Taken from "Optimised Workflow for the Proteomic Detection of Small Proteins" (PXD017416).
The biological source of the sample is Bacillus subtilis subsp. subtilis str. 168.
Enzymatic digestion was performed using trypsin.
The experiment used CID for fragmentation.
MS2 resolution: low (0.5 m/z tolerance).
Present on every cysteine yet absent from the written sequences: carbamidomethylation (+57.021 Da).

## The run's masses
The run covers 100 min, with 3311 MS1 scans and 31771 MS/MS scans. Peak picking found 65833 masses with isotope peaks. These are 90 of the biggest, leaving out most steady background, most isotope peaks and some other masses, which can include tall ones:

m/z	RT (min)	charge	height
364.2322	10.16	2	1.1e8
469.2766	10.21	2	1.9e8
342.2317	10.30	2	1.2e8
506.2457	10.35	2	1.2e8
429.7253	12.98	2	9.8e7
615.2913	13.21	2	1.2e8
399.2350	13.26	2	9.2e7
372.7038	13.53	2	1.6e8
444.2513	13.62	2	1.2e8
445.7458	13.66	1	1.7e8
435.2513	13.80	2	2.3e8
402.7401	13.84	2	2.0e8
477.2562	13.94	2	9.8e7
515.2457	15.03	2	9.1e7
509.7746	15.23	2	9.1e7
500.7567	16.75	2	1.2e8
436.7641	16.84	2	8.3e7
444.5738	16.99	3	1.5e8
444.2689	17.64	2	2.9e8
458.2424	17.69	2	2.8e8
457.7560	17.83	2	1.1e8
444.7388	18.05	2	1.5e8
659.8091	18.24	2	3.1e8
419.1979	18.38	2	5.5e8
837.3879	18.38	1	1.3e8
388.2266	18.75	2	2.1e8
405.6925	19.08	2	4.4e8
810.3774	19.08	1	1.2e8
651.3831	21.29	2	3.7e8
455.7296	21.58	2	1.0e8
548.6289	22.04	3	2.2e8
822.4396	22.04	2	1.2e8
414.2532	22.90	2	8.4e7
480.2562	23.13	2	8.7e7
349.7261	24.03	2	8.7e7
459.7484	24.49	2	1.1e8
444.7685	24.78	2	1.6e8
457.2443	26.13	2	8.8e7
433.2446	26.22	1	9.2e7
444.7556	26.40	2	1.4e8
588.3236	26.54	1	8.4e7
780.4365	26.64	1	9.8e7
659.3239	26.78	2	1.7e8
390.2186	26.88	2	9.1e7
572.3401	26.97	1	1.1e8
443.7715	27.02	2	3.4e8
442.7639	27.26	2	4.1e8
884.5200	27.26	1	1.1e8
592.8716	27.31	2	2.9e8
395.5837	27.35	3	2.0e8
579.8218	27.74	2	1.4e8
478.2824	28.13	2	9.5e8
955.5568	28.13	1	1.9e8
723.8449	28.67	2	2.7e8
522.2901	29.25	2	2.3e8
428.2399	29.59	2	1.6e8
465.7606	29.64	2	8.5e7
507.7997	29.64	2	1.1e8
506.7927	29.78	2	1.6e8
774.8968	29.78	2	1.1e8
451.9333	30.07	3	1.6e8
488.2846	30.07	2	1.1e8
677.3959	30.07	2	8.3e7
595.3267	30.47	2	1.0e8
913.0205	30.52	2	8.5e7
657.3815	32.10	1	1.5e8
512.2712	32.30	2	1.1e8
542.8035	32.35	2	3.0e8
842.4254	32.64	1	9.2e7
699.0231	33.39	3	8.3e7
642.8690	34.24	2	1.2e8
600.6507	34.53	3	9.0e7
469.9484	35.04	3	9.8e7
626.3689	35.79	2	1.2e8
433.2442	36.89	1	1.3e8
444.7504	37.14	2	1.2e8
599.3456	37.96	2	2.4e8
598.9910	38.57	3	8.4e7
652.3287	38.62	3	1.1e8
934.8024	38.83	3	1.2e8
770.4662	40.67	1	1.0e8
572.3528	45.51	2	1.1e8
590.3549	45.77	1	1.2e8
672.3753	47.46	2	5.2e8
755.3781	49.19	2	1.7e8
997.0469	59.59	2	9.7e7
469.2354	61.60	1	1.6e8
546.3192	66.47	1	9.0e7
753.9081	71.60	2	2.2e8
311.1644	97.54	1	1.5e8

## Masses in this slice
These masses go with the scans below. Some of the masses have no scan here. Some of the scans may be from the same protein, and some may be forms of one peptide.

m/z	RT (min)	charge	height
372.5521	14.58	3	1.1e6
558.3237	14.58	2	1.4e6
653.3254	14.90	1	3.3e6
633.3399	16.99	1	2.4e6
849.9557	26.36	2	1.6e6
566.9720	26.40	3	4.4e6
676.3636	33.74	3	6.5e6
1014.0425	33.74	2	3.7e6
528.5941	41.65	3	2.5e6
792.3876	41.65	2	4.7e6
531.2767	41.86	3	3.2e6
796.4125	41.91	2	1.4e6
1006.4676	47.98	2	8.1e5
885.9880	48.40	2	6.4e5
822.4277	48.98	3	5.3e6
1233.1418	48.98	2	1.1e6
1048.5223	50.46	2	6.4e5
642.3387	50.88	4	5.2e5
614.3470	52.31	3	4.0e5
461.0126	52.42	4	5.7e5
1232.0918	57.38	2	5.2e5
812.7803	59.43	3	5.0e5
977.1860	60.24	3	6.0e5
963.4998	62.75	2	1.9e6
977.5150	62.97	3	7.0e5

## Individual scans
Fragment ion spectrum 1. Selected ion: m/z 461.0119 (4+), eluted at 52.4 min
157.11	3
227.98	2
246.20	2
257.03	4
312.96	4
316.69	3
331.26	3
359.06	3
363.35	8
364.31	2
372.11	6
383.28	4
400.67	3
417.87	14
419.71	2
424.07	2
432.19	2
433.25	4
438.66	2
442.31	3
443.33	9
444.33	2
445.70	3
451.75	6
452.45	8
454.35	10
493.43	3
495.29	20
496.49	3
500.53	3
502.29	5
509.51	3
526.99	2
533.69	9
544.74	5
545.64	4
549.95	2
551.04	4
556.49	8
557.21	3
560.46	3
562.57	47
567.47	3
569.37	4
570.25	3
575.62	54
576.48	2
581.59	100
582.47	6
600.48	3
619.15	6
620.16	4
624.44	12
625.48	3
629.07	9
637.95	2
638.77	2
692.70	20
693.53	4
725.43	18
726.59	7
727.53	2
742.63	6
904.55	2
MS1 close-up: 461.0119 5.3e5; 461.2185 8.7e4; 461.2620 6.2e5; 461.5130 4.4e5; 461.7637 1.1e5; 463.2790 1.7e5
Peak labels: 246.20 = y2 +VK, 383.28 = y3 +H, 454.35 = y4 +A, 567.47 = y5 +I, 624.44 = y6 +G, 725.43 = y7 +T, 363.35 = y7^2+, 692.70 = y12^2+, 495.29 = y13^3+ +V, 533.69 = y14^3+ +D, 562.57 = y15^3+ +S, 581.59 = y16^3+ +G, 157.11 = b2 +VG, 359.06 = b4 +SD, 575.62 = y16-18^3+, 629.07 = b12-18^2+, 625.48 = y6 isotope, 726.59 = y7 isotope
Proposed peptide: VGSDVFERLITGIAHVK - 99%
Protein: Aspartokinase 1 (dapG, Q04795)

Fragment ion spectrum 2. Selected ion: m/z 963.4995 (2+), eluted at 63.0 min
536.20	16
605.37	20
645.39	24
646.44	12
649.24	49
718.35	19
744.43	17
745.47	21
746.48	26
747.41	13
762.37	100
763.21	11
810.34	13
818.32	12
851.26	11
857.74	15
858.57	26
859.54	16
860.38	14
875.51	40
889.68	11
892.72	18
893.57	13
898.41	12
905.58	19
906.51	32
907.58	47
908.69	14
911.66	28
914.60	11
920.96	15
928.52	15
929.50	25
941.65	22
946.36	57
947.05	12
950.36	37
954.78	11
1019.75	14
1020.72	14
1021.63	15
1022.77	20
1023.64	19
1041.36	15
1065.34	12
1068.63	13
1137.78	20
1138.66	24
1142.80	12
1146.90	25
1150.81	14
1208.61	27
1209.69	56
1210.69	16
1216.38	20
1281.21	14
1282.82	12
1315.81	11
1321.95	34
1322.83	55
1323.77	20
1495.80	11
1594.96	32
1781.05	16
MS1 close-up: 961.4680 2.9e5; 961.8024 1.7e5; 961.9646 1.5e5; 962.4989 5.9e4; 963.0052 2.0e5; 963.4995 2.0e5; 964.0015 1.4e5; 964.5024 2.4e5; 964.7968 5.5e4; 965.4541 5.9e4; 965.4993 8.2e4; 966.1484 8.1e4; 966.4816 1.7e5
Peak labels: 645.39 = y6, 746.48 = y7 +T, 1022.77 = y9 +YL, 1137.78 = y10 +D, 1208.61 = y11 +A, 1321.95 = y12 +I, 892.72 = y16^2+, 605.37 = b6, 718.35 = b7 +I, 954.78 = parent-18^2+, 646.44 = y6 isotope, 747.41 = y7 isotope
Proposed peptide: AAYDALIADYLTNVVGEK - 75% or none of these - 25%
Protein: Bifunctional purine biosynthesis protein PurH (purH, P12048), if the peptide is right

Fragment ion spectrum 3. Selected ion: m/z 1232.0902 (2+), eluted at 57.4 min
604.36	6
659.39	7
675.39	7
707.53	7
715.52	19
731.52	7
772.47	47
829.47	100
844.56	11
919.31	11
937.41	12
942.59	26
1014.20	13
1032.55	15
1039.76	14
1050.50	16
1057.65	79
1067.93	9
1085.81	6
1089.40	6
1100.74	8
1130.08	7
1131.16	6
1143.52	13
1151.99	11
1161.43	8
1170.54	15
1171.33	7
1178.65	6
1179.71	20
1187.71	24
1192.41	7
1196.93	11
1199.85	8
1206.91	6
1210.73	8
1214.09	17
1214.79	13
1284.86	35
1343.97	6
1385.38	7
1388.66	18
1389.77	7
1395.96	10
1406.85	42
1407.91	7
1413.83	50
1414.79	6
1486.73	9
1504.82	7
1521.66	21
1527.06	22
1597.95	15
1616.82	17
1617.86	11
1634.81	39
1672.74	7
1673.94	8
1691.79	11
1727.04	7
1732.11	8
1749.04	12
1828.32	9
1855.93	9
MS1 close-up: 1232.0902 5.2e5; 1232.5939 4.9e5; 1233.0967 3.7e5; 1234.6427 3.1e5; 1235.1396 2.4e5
Peak labels: 715.52 = y7, 772.47 = y8 +G, 829.47 = y9 +G, 942.59 = y10 +I, 1057.65 = y11 +D, 1284.86 = y13 +NI, 1413.83 = y14 +E, 707.53 = y14^2+, 1527.06 = y15 +I, 1597.95 = y16 +A, 1727.04 = y17 +E, 1855.93 = y18 +E, 937.41 = b8, 1050.50 = b9 +I, 1179.71 = b10 +E, 1406.85 = b12 +NI, 1521.66 = b13 +D, 1634.81 = b14 +I, 1691.79 = b15 +G, 1187.71 = b22^2+, 1032.55 = b9-18, 1161.43 = b10-18, 1388.66 = b12-18, 1504.82 = b13-17, 1616.82 = b14-18, 1673.94 = b15-18, 1407.91 = b12 isotope, 1414.79 = y14 isotope, 1617.86 = b14-18 isotope
Proposed peptide: EDVTYEEAIENIDIGGPGMLRAA - 99%
Protein: Bifunctional purine biosynthesis protein PurH (purH, P12048)

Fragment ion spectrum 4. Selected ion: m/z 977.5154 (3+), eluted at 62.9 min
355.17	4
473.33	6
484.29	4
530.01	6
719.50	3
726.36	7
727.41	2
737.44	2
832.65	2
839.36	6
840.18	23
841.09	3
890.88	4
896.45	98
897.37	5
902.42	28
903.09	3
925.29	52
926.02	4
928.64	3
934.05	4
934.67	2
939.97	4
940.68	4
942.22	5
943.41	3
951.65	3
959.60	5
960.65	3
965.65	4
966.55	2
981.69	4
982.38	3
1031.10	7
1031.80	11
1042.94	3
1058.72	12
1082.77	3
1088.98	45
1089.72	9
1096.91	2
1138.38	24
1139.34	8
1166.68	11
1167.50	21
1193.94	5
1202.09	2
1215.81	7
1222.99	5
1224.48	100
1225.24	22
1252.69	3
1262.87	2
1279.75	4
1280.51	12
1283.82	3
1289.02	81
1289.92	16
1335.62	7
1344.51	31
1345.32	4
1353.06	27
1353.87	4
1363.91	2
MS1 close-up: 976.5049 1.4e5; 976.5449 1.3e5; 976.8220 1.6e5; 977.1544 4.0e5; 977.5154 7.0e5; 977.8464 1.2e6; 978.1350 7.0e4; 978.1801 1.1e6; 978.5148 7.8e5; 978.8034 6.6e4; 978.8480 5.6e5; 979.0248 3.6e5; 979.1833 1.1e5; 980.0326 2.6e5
Peak labels: 473.33 = y4, 719.50 = y6 +MD, 832.65 = y7 +I, 1058.72 = y9 +PE, 1363.91 = y12 +TGF, 840.18 = y15^2+ +SEV, 896.45 = y16^2+ +I, 925.29 = y17^2+ +G, 981.69 = y18^2+ +I, 1031.10 = y19^2+ +V, 1088.98 = y20^2+ +N[+0.9840], 1138.38 = y21^2+ +V, 1166.68 = y22^2+ +G, 1224.48 = y23^2+ +N[+0.9840], 1289.02 = y24^2+ +E, 1353.06 = y25^2+ +Q, 902.42 = y25^3+, 355.17 = b3 +LLQ, 484.29 = b4 +E, 1082.77 = b10, 1252.69 = b12 +GI, 737.44 = b7-18
Proposed peptide: LLQEN[+0.9840]GVN[+0.9840]VIGISEVTGFPEIMDGRLK - 90%
Protein: a variant or close relative of Bifunctional purine biosynthesis protein PurH (purH, P12048)

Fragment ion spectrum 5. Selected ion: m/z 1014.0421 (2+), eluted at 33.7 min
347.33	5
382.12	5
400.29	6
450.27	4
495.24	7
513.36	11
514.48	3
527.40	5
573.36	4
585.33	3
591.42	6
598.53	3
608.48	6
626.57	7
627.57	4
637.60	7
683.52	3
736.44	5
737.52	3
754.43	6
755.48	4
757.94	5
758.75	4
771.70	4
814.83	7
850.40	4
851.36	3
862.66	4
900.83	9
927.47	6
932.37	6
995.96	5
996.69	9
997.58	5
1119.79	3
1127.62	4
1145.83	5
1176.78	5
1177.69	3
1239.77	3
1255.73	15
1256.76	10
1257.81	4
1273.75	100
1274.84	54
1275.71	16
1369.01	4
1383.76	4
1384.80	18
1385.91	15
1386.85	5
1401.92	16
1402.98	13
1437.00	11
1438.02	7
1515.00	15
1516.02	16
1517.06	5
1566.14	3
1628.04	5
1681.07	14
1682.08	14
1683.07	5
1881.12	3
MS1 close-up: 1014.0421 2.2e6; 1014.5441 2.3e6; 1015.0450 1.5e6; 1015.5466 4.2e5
Peak labels: 347.33 = y3 +SIK, 591.42 = y5 +ED, 862.66 = y7 +RD, 1119.79 = y10 +GSI, 1176.78 = y11 +G, 1273.75 = y12 +P, 637.60 = y12^2+, 1401.92 = y13 +Q, 1515.00 = y14 +I, 1628.04 = y15 +I, 814.83 = y15^2+, 900.83 = y17^2+ +TA, 400.29 = b5, 513.36 = b6 +I, 626.57 = b7 +I, 1437.00 = b15, 1566.14 = b16 +E, 1681.07 = b17 +D, 1881.12 = b19 +SI, 573.36 = y5-18, 1255.73 = y12-18, 1383.76 = y13-18, 1384.80 = y13-17, 608.48 = b7-18, 598.53 = a7, 514.48 = b6 isotope, 1177.69 = y11 isotope, 1274.84 = y12 isotope, 1385.91 = y13-17 isotope, 1402.98 = y13 isotope, 1438.02 = b15 isotope, 1516.02 = y14 isotope
Proposed peptide: AGVTAIIQPGGSIRDEDSIK - 99%
Protein: Bifunctional purine biosynthesis protein PurH (purH, P12048)

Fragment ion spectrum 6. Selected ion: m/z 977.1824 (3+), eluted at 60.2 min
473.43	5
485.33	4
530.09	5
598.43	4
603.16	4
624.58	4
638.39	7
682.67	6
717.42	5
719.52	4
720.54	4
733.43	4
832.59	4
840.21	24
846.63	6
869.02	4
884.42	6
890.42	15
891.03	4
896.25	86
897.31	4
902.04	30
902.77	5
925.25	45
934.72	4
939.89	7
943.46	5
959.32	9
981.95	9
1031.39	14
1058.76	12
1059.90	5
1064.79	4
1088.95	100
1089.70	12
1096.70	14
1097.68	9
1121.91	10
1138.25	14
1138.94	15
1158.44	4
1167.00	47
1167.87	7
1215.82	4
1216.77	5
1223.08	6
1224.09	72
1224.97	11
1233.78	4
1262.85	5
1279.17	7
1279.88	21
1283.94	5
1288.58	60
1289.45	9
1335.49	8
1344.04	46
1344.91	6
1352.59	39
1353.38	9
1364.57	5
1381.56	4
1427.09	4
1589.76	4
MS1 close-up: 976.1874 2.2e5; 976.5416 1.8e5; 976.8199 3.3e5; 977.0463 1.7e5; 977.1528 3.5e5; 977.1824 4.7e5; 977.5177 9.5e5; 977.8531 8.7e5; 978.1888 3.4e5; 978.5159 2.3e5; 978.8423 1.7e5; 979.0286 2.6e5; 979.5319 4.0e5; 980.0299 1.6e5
Peak labels: 473.43 = y4, 719.52 = y6 +MD, 832.59 = y7 +I, 1058.76 = y9 +PE, 530.09 = y9^2+, 1262.85 = y11 +GF, 840.21 = y15^2+, 925.25 = y17^2+ +GI, 981.95 = y18^2+ +I, 1031.39 = y19^2+ +V, 1088.95 = y20^2+ +D, 1138.25 = y21^2+ +V, 1167.00 = y22^2+ +G, 1224.09 = y23^2+ +N, 1288.58 = y24^2+ +E, 1352.59 = y25^2+ +Q, 902.04 = y25^3+, 598.43 = b5, 638.39 = b6-17, 1064.79 = b10-17, 1233.78 = b12-18, 896.25 = y16^2+ or y25-18^3+, 1059.90 = y9 isotope
Proposed peptide: LLQENGVDVIGISEVTGFPEIMDGRLK - 99%
Protein: Bifunctional purine biosynthesis protein PurH (purH, P12048)

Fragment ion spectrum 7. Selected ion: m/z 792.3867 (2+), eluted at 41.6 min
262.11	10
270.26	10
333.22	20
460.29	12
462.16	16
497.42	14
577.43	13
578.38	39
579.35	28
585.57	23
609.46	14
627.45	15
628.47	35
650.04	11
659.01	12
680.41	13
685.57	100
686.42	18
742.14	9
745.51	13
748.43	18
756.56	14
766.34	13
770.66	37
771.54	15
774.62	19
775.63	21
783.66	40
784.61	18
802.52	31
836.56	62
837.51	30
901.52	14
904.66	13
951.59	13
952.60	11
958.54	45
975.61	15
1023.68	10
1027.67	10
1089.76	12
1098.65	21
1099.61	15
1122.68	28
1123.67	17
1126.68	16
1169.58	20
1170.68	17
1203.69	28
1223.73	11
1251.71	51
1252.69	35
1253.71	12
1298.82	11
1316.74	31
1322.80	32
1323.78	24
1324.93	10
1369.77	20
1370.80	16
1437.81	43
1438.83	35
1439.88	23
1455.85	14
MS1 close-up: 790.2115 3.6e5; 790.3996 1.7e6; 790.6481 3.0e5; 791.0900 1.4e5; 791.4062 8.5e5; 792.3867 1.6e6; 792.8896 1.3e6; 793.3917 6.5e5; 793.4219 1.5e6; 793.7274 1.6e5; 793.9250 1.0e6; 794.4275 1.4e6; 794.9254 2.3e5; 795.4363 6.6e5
Peak labels: 262.11 = y2 +DK, 333.22 = y3 +A, 609.46 = y5 +FE, 680.41 = y6 +A, 836.56 = y7 +R, 951.59 = y8 +D, 1098.65 = y9 +F, 1169.58 = y10 +A, 585.57 = y10^2+, 1298.82 = y11 +E, 650.04 = y11^2+, 1369.77 = y12 +A, 685.57 = y12^2+, 742.14 = y13^2+ +I, 748.43 = b7, 904.66 = b8 +R, 975.61 = b9 +A, 1122.68 = b10 +F, 1251.71 = b11 +E, 1322.80 = b12 +A, 1437.81 = b13 +D, 958.54 = b9-17, 1223.73 = a11, 783.66 = parent-18^2+, 837.51 = y7 isotope, 1099.61 = y9 isotope, 1123.67 = b10 isotope, 1170.68 = y10 isotope, 1252.69 = b11 isotope, 1323.78 = b12 isotope, 1370.80 = y12 isotope, 1438.83 = b13 isotope
Proposed peptide: TIAEAFDRAFEADK - 99%
Protein: Bifunctional purine biosynthesis protein PurH (purH, P12048)

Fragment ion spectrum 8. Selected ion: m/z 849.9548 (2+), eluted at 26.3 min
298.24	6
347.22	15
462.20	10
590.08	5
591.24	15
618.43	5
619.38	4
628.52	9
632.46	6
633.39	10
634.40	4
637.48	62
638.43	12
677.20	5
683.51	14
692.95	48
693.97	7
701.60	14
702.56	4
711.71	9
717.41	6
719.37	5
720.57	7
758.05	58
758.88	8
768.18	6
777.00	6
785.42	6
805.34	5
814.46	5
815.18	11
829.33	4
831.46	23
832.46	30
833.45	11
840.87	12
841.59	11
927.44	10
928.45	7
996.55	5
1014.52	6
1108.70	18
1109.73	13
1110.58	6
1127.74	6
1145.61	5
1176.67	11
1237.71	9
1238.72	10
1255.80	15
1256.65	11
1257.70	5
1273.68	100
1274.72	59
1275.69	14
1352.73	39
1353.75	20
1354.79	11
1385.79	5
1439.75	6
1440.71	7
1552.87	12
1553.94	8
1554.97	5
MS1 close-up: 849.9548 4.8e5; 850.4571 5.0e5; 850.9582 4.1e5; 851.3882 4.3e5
Against scan 5, this peptide measures about 328.17 Da lighter. The peaks in common include that scan's y3, y5, y11, y12 and y15^2+. Shifted by that mass: scan 5's b7 to 298.24 (b3 here), b15 to 1108.70 (b11 here), b16 to 1237.71 (b12 here), b17 to 1352.73 (b13 here), b19 to 1552.87 (b15 here).
Peak labels: 347.22 = y3 +SIK, 462.20 = y4 +D, 591.24 = y5 +E, 1176.67 = y11, 1273.68 = y12 +P, 701.60 = y13^2+ +Q, 758.05 = y14^2+ +I, 814.46 = y15^2+ +I, 298.24 = b3 +AII, 1108.70 = b11, 1237.71 = b12 +E, 1352.73 = b13 +D, 1439.75 = b14 +S, 1552.87 = b15 +I, 777.00 = b15^2+, 628.52 = y12-18^2+, 637.48 = b7 or y12^2+, 840.87 = parent-18^2+, 1109.73 = b11 isotope, 1274.72 = y12 isotope, 1353.75 = b13 isotope, 1440.71 = b14 isotope, 1553.94 = b15 isotope
Proposed peptide: AIIQPGGSIRDEDSIK - 99%
Protein: Bifunctional purine biosynthesis protein PurH (purH, P12048)

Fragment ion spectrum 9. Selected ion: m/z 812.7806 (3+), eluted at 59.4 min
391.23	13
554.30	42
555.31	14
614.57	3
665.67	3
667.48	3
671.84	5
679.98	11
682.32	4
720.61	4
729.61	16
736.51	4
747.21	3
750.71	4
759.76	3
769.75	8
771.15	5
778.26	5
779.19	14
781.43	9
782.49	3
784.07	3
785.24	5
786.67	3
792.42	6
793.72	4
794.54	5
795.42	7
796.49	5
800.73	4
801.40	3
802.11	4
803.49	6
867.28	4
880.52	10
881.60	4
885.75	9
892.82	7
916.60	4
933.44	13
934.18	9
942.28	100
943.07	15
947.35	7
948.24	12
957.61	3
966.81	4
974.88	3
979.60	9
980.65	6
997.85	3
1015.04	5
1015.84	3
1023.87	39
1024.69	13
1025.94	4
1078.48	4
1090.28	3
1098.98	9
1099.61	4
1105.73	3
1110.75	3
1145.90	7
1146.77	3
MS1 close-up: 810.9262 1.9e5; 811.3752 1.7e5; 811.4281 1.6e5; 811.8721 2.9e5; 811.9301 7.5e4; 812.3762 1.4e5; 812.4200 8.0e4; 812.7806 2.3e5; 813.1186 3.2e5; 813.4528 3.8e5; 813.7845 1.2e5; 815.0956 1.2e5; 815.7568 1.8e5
Peak labels: 391.23 = y3 +PFK, 554.30 = y4 +Y, 667.48 = y5 +L, 781.43 = y6 +N, 880.52 = y7 +V, 979.60 = y8 +V, 792.42 = b7, 679.98 = b12^2+, 729.61 = b13^2+ +V, 779.19 = b14^2+ +V, 885.75 = b16^2+ +VN, 942.28 = b17^2+ +L, 1023.87 = b18^2+ +Y, 933.44 = b17-18^2+ or b17-17^2+, 555.31 = y4 isotope, 782.49 = y6 isotope, 881.60 = y7 isotope, 980.65 = y8 isotope
Proposed peptide: QINEHGIQPIDLVVVNLYPFK - 90%
Protein: Bifunctional purine biosynthesis protein PurH (purH, P12048)

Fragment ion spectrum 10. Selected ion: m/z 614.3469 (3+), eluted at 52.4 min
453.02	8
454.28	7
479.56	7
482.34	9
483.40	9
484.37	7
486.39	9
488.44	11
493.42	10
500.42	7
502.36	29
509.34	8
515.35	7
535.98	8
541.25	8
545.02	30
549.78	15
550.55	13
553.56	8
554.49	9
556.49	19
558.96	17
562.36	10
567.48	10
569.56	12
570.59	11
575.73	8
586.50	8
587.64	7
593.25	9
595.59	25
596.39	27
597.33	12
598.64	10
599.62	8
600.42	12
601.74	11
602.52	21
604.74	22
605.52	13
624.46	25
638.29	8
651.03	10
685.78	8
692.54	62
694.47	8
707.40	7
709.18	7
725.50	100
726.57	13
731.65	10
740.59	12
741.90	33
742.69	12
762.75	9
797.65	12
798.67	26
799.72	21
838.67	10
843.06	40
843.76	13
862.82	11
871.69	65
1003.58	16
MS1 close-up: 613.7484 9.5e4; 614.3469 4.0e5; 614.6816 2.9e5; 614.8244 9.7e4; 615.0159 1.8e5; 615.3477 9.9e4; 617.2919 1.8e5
Same neutral mass as scan 1, in a different charge state and at about the same time. Recurring here: scan 1's y4, y5, y6, y7 and y12^2+.
Peak labels: 454.28 = y4, 567.48 = y5 +I, 624.46 = y6 +G, 725.50 = y7 +T, 838.67 = y8 +I, 554.49 = y10^2+ +RL, 692.54 = y12^2+ +FE, 741.90 = y13^2+ +V, 843.06 = y15^2+ +SD, 871.69 = y16^2+ +G, 1003.58 = b9, 502.36 = b9^2+, 558.96 = b10^2+ +I, 694.47 = b13^2+ +TGI, 798.67 = b15^2+ +AH, 707.40 = y7-18, 726.57 = y7 isotope
Proposed peptide: VGSDVFERLITGIAHVK - 99%
Protein: Aspartokinase 1 (dapG, Q04795)

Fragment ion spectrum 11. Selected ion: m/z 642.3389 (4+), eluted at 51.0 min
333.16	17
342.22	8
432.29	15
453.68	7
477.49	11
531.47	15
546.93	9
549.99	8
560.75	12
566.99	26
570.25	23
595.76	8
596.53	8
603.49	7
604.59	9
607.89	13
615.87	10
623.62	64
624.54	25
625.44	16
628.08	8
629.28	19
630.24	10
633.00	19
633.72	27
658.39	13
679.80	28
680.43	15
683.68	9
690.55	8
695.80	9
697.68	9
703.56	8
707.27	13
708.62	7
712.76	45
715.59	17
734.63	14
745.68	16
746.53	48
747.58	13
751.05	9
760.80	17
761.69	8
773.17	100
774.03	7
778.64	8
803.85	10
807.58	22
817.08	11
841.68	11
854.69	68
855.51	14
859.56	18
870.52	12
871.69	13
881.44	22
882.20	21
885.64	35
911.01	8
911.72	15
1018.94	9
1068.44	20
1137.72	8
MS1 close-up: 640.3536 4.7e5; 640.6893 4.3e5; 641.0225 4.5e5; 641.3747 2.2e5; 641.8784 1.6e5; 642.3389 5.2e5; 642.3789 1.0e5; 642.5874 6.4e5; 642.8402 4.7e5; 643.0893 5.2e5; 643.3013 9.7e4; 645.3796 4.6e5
Peak labels: 333.16 = y3 +GEK, 432.29 = y4 +V, 531.47 = y5 +V, 746.53 = y7 +TN, 859.56 = y8 +L, 1137.72 = y10 +DY, 566.99 = b10^2+, 623.62 = b11^2+ +L, 715.59 = b13^2+ +IA, 773.17 = b14^2+ +D, 854.69 = b15^2+ +Y, 911.01 = b16^2+ +L, 1018.94 = b18^2+ +TN, 1068.44 = b19^2+ +V, 712.76 = b19^3+, 841.68 = y8-18, 679.80 = b18^3+ or b12^2+, 747.58 = y7 isotope
Proposed peptide: VFRHTAAYDALIADYLTNVVGEK - 99%
Protein: Bifunctional purine biosynthesis protein PurH (purH, P12048)

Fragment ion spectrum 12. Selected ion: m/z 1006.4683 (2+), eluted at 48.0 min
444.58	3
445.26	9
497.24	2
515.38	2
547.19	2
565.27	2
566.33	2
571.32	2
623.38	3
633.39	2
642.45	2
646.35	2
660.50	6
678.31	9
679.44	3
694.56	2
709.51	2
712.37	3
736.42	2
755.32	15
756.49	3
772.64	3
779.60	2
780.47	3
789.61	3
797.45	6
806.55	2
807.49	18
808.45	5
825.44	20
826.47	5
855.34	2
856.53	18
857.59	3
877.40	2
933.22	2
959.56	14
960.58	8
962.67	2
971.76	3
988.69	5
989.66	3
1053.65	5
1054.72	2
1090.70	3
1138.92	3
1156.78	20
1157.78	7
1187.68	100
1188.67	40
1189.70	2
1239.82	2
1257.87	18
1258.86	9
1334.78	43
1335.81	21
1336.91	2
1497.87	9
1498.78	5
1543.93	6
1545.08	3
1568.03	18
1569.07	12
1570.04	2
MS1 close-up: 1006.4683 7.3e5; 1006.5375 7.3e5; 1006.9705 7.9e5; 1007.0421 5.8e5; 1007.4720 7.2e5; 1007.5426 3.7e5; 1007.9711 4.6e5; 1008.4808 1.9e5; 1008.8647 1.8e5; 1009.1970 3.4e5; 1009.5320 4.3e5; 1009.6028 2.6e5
Peak labels: 646.35 = y6, 959.56 = y9 +PDT, 1090.70 = y10 +M, 1187.68 = y11 +P, 1334.78 = y12 +F, 1497.87 = y13 +Y, 515.38 = b6, 678.31 = b7 +Y, 825.44 = b8 +F, 1053.65 = b10 +PM, 497.24 = b6-18, 660.50 = b7-18, 807.49 = b8-18, 797.45 = a8, 679.44 = b7 isotope, 808.45 = b8-18 isotope, 826.47 = b8 isotope, 960.58 = y9 isotope, 1054.72 = b10 isotope, 1188.67 = y11 isotope, 1335.81 = y12 isotope, 1498.78 = y13 isotope
Proposed peptide: ALGSDAYFPMPDTVEEAAK - 90%
Protein: Bifunctional purine biosynthesis protein PurH (purH, P12048)

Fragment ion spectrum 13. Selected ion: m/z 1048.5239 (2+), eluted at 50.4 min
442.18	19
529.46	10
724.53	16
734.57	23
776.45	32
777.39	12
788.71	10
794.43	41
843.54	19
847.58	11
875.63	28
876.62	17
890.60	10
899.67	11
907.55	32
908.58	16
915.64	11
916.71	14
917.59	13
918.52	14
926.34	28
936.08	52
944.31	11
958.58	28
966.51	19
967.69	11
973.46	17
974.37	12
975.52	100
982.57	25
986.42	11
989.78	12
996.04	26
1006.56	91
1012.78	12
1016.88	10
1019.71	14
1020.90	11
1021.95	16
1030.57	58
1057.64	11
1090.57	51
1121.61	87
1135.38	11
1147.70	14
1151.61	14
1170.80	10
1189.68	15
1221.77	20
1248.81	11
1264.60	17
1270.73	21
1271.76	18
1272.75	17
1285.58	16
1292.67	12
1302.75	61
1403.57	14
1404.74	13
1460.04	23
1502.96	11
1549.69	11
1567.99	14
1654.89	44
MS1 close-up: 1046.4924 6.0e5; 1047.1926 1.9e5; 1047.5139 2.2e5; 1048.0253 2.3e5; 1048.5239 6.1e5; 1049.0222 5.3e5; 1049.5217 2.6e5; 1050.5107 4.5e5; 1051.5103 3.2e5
Peak labels: 442.18 = y4, 529.46 = y5 +S, 975.52 = y9, 1090.57 = y10 +D, 1189.68 = y11 +V, 1302.75 = y12 +I, 1502.96 = y14 +TV, 794.43 = b7, 907.55 = b8 +I, 1006.56 = b9 +V, 1121.61 = b10 +D, 1654.89 = b15, 776.45 = b7-18, 1549.69 = b14-18, 982.57 = b18^2+ or y18-18^2+, 908.58 = b8 isotope
Proposed peptide: NHQDVTVIVDPADYSPVLN - 99%
Protein: Bifunctional purine biosynthesis protein PurH (purH, P12048)

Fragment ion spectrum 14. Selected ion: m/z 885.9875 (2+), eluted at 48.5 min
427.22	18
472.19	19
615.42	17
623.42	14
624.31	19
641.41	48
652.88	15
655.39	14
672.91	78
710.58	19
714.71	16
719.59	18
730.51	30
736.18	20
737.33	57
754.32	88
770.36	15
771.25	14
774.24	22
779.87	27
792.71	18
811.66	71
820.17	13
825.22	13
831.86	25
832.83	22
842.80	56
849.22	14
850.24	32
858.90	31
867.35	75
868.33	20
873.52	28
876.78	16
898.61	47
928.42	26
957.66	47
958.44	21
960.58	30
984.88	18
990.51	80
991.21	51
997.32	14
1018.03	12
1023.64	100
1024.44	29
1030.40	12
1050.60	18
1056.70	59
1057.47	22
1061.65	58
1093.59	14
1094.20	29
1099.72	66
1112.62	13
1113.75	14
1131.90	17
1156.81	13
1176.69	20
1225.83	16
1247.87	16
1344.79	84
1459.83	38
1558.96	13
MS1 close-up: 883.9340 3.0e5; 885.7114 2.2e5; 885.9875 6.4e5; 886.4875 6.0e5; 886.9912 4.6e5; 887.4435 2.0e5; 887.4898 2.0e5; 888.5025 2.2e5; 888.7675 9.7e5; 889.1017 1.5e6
Peak labels: 615.42 = y5, 811.66 = y7 +PV, 898.61 = y8 +S, 1061.65 = y9 +Y, 1176.69 = y10 +D, 1247.87 = y11 +A, 624.31 = y11^2+, 1344.79 = y12 +P, 672.91 = y12^2+, 1459.83 = y13 +D, 730.51 = y13^2+, 1558.96 = y14 +V, 427.22 = b4, 710.58 = b7 +PAD, 873.52 = b8 +Y, 960.58 = b9 +S, 1156.81 = b11 +PV
Proposed peptide: VIVDPADYSPVLNQIK - 99%
Protein: Bifunctional purine biosynthesis protein PurH (purH, P12048)

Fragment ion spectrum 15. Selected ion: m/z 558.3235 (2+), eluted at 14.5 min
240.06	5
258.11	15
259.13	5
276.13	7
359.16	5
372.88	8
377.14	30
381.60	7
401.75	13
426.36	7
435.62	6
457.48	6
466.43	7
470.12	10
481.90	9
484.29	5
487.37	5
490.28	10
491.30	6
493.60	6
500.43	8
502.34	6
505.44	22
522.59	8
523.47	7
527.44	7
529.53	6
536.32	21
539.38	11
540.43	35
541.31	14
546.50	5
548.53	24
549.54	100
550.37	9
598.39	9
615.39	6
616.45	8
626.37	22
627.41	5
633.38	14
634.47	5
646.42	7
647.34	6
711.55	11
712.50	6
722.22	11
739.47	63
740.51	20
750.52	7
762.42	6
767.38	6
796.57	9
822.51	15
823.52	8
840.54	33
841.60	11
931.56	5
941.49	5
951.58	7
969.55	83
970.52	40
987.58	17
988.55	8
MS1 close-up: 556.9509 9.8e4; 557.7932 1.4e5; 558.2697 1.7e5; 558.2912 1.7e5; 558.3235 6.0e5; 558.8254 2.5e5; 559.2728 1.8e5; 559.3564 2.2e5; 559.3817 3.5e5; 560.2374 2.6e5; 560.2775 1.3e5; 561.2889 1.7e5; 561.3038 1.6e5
Peak labels: 276.13 = y2 +EK, 377.14 = y3 +T, 490.28 = y4 +I, 646.42 = y6 +GV, 401.75 = y7^2+ +R, 931.56 = y8 +E, 466.43 = y8^2+, 527.44 = b5, 626.37 = b6 +V, 739.47 = b7 +I, 840.54 = b8 +T, 969.55 = b9 +E, 258.11 = y2-18, 359.16 = y3-18, 822.51 = b8-18, 951.58 = b9-18, 598.39 = a6, 549.54 = parent-18^2+, 627.41 = b6 isotope, 740.51 = b7 isotope, 841.60 = b8 isotope, 970.52 = b9 isotope
Proposed peptide: ALERGVITEK - 99%
Protein: Chemotaxis protein CheA (cheA, P29072)

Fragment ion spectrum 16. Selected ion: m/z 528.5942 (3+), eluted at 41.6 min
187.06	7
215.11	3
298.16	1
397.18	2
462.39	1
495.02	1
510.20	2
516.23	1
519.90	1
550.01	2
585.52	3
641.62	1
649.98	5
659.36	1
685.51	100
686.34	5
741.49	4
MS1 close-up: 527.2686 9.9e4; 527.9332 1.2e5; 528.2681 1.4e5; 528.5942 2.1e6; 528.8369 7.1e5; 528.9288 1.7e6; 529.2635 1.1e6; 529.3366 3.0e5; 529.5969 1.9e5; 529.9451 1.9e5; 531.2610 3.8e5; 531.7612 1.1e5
Same neutral mass as scan 7, in a different charge state and at about the same time. The peaks in common include that scan's y10^2+, y11^2+ and y12^2+.
Peak labels: 585.52 = y10^2+, 649.98 = y11^2+ +E, 685.51 = y12^2+ +A, 215.11 = b2 +TI, 187.06 = a2
Proposed peptide: TIAEAFDRAFEADK - 90%
Protein: Bifunctional purine biosynthesis protein PurH (purH, P12048)

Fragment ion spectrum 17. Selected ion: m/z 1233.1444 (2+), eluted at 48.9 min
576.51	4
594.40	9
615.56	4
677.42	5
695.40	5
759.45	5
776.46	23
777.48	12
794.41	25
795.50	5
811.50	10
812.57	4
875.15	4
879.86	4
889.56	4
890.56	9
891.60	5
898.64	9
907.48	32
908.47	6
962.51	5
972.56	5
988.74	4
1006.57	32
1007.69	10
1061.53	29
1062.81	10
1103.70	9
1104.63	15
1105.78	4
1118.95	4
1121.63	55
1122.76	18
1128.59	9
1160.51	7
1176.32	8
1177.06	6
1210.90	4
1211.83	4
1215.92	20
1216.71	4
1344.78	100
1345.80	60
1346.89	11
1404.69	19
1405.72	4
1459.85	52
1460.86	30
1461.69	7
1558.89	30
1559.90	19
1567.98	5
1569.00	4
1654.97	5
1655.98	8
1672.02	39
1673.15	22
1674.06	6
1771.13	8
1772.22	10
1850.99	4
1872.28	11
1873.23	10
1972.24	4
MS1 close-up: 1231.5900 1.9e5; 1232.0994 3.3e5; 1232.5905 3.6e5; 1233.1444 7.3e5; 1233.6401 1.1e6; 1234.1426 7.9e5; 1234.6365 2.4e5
Compared with scan 13, the neutral mass is about 369.24 Da heavier. Shared peaks include that scan's b7, b8, b9 and b10. Shifted by that mass: scan 13's y4 to 811.50 (y7 here), y5 to 898.64 (y8 here), y9 to 1344.78 (y12 here), y10 to 1459.85 (y13 here), y11 to 1558.89 (y14 here).
Peak labels: 811.50 = y7, 898.64 = y8 +S, 1061.53 = y9 +Y, 1344.78 = y12 +PAD, 1459.85 = y13 +D, 1558.89 = y14 +V, 1672.02 = y15 +I, 1771.13 = y16 +V, 1176.32 = y21^2+, 594.40 = b5, 695.40 = b6 +T, 794.41 = b7 +V, 907.48 = b8 +I, 1006.57 = b9 +V, 1121.63 = b10 +D, 1404.69 = b13 +PAD, 1567.98 = b14 +Y, 1850.99 = b17 +SPV, 677.42 = b6-18, 776.46 = b7-18, 889.56 = b8-18, 890.56 = b8-17, 1104.63 = b10-17, 1103.70 = b20^2+ or b10-18, 795.50 = b7 isotope, 812.57 = y7 isotope, 891.60 = b8-17 isotope, 908.47 = b8 isotope, 1007.69 = b9 isotope, 1105.78 = b10-17 isotope, 1122.76 = b10 isotope, 1345.80 = y12 isotope, 1405.72 = b13 isotope, 1460.86 = y13 isotope, 1559.90 = y14 isotope, 1569.00 = b14 isotope, 1673.15 = y15 isotope, 1772.22 = y16 isotope
Proposed peptide: NHQDVTVIVDPADYSPVLNQIK - 90%
Protein: Bifunctional purine biosynthesis protein PurH (purH, P12048)

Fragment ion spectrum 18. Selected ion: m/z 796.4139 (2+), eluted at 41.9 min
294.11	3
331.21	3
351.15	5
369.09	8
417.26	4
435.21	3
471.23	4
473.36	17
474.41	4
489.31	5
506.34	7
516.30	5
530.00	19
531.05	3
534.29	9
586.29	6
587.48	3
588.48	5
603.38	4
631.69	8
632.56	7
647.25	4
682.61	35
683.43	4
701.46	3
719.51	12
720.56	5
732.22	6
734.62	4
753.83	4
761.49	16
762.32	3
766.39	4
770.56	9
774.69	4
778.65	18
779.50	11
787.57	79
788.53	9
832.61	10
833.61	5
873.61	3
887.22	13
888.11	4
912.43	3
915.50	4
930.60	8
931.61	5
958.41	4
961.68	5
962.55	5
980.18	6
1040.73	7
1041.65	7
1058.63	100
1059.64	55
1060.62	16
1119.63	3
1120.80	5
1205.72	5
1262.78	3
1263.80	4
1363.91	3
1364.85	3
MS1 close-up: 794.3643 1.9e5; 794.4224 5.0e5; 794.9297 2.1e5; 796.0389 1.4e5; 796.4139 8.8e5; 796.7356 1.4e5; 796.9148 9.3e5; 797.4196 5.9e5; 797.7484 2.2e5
Compared with scan 6, this peptide measures about 1337.71 Da lighter. Shared peaks include that scan's y4, y6, y7, y9, y9^2+ and y11.
Peak labels: 473.36 = y4, 588.48 = y5 +D, 719.51 = y6 +M, 832.61 = y7 +I, 961.68 = y8 +E, 1058.63 = y9 +P, 530.00 = y9^2+, 1205.72 = y10 +F, 1262.78 = y11 +G, 1363.91 = y12 +T, 682.61 = y12^2+, 534.29 = b5, 873.61 = b8 +PEI, 1119.63 = b10 +MD, 701.46 = y6-18, 1040.73 = y9-18, 516.30 = b5-18, 506.34 = a5, 787.57 = parent-18^2+, 474.41 = y4 isotope, 720.56 = y6 isotope, 833.61 = y7 isotope, 1059.64 = y9 isotope, 1364.85 = y12 isotope
Proposed peptide: EVTGFPEIMDGRLK - 99%
Protein: Bifunctional purine biosynthesis protein PurH (purH, P12048)

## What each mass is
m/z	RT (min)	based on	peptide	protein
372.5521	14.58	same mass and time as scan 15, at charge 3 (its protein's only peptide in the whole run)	ALERGVITEK	cheA (rests on one peptide)
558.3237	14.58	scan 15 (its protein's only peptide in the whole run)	ALERGVITEK	cheA (rests on one peptide)
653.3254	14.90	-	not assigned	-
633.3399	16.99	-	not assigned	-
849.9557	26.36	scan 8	AIIQPGGSIRDEDSIK	purH
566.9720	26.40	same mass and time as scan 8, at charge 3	AIIQPGGSIRDEDSIK	purH
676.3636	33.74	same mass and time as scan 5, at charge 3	AGVTAIIQPGGSIRDEDSIK	purH
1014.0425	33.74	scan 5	AGVTAIIQPGGSIRDEDSIK	purH
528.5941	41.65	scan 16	TIAEAFDRAFEADK	purH
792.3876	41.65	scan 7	TIAEAFDRAFEADK	purH
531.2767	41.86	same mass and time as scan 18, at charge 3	EVTGFPEIMDGRLK	purH
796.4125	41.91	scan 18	EVTGFPEIMDGRLK	purH
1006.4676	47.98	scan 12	ALGSDAYFPMPDTVEEAAK	purH
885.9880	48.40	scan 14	VIVDPADYSPVLNQIK	purH
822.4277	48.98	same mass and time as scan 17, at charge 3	NHQDVTVIVDPADYSPVLNQIK	purH
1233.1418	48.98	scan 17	NHQDVTVIVDPADYSPVLNQIK	purH
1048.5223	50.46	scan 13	NHQDVTVIVDPADYSPVLN	purH
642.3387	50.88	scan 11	VFRHTAAYDALIADYLTNVVGEK	purH
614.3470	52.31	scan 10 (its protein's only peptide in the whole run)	VGSDVFERLITGIAHVK	dapG (rests on one peptide)
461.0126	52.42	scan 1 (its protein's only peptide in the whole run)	VGSDVFERLITGIAHVK	dapG (rests on one peptide)
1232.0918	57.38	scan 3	EDVTYEEAIENIDIGGPGMLRAA	purH
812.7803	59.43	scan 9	QINEHGIQPIDLVVVNLYPFK	purH
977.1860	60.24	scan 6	LLQENGVDVIGISEVTGFPEIMDGRLK	purH
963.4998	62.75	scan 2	AAYDALIADYLTNVVGEK (uncertain)	purH, if the peptide is right
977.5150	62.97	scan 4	LLQEN[+0.9840]GVN[+0.9840]VIGISEVTGFPEIMDGRLK	a variant or close relative of purH

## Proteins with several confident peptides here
- Scans 3, 4, 5, 6, 7, 8, 9, 11, 12, 13, 14, 16, 17 and 18: 13 peptides of Bifunctional purine biosynthesis protein PurH (purH, P12048) or of its close relatives. Scan 2 may belong here too.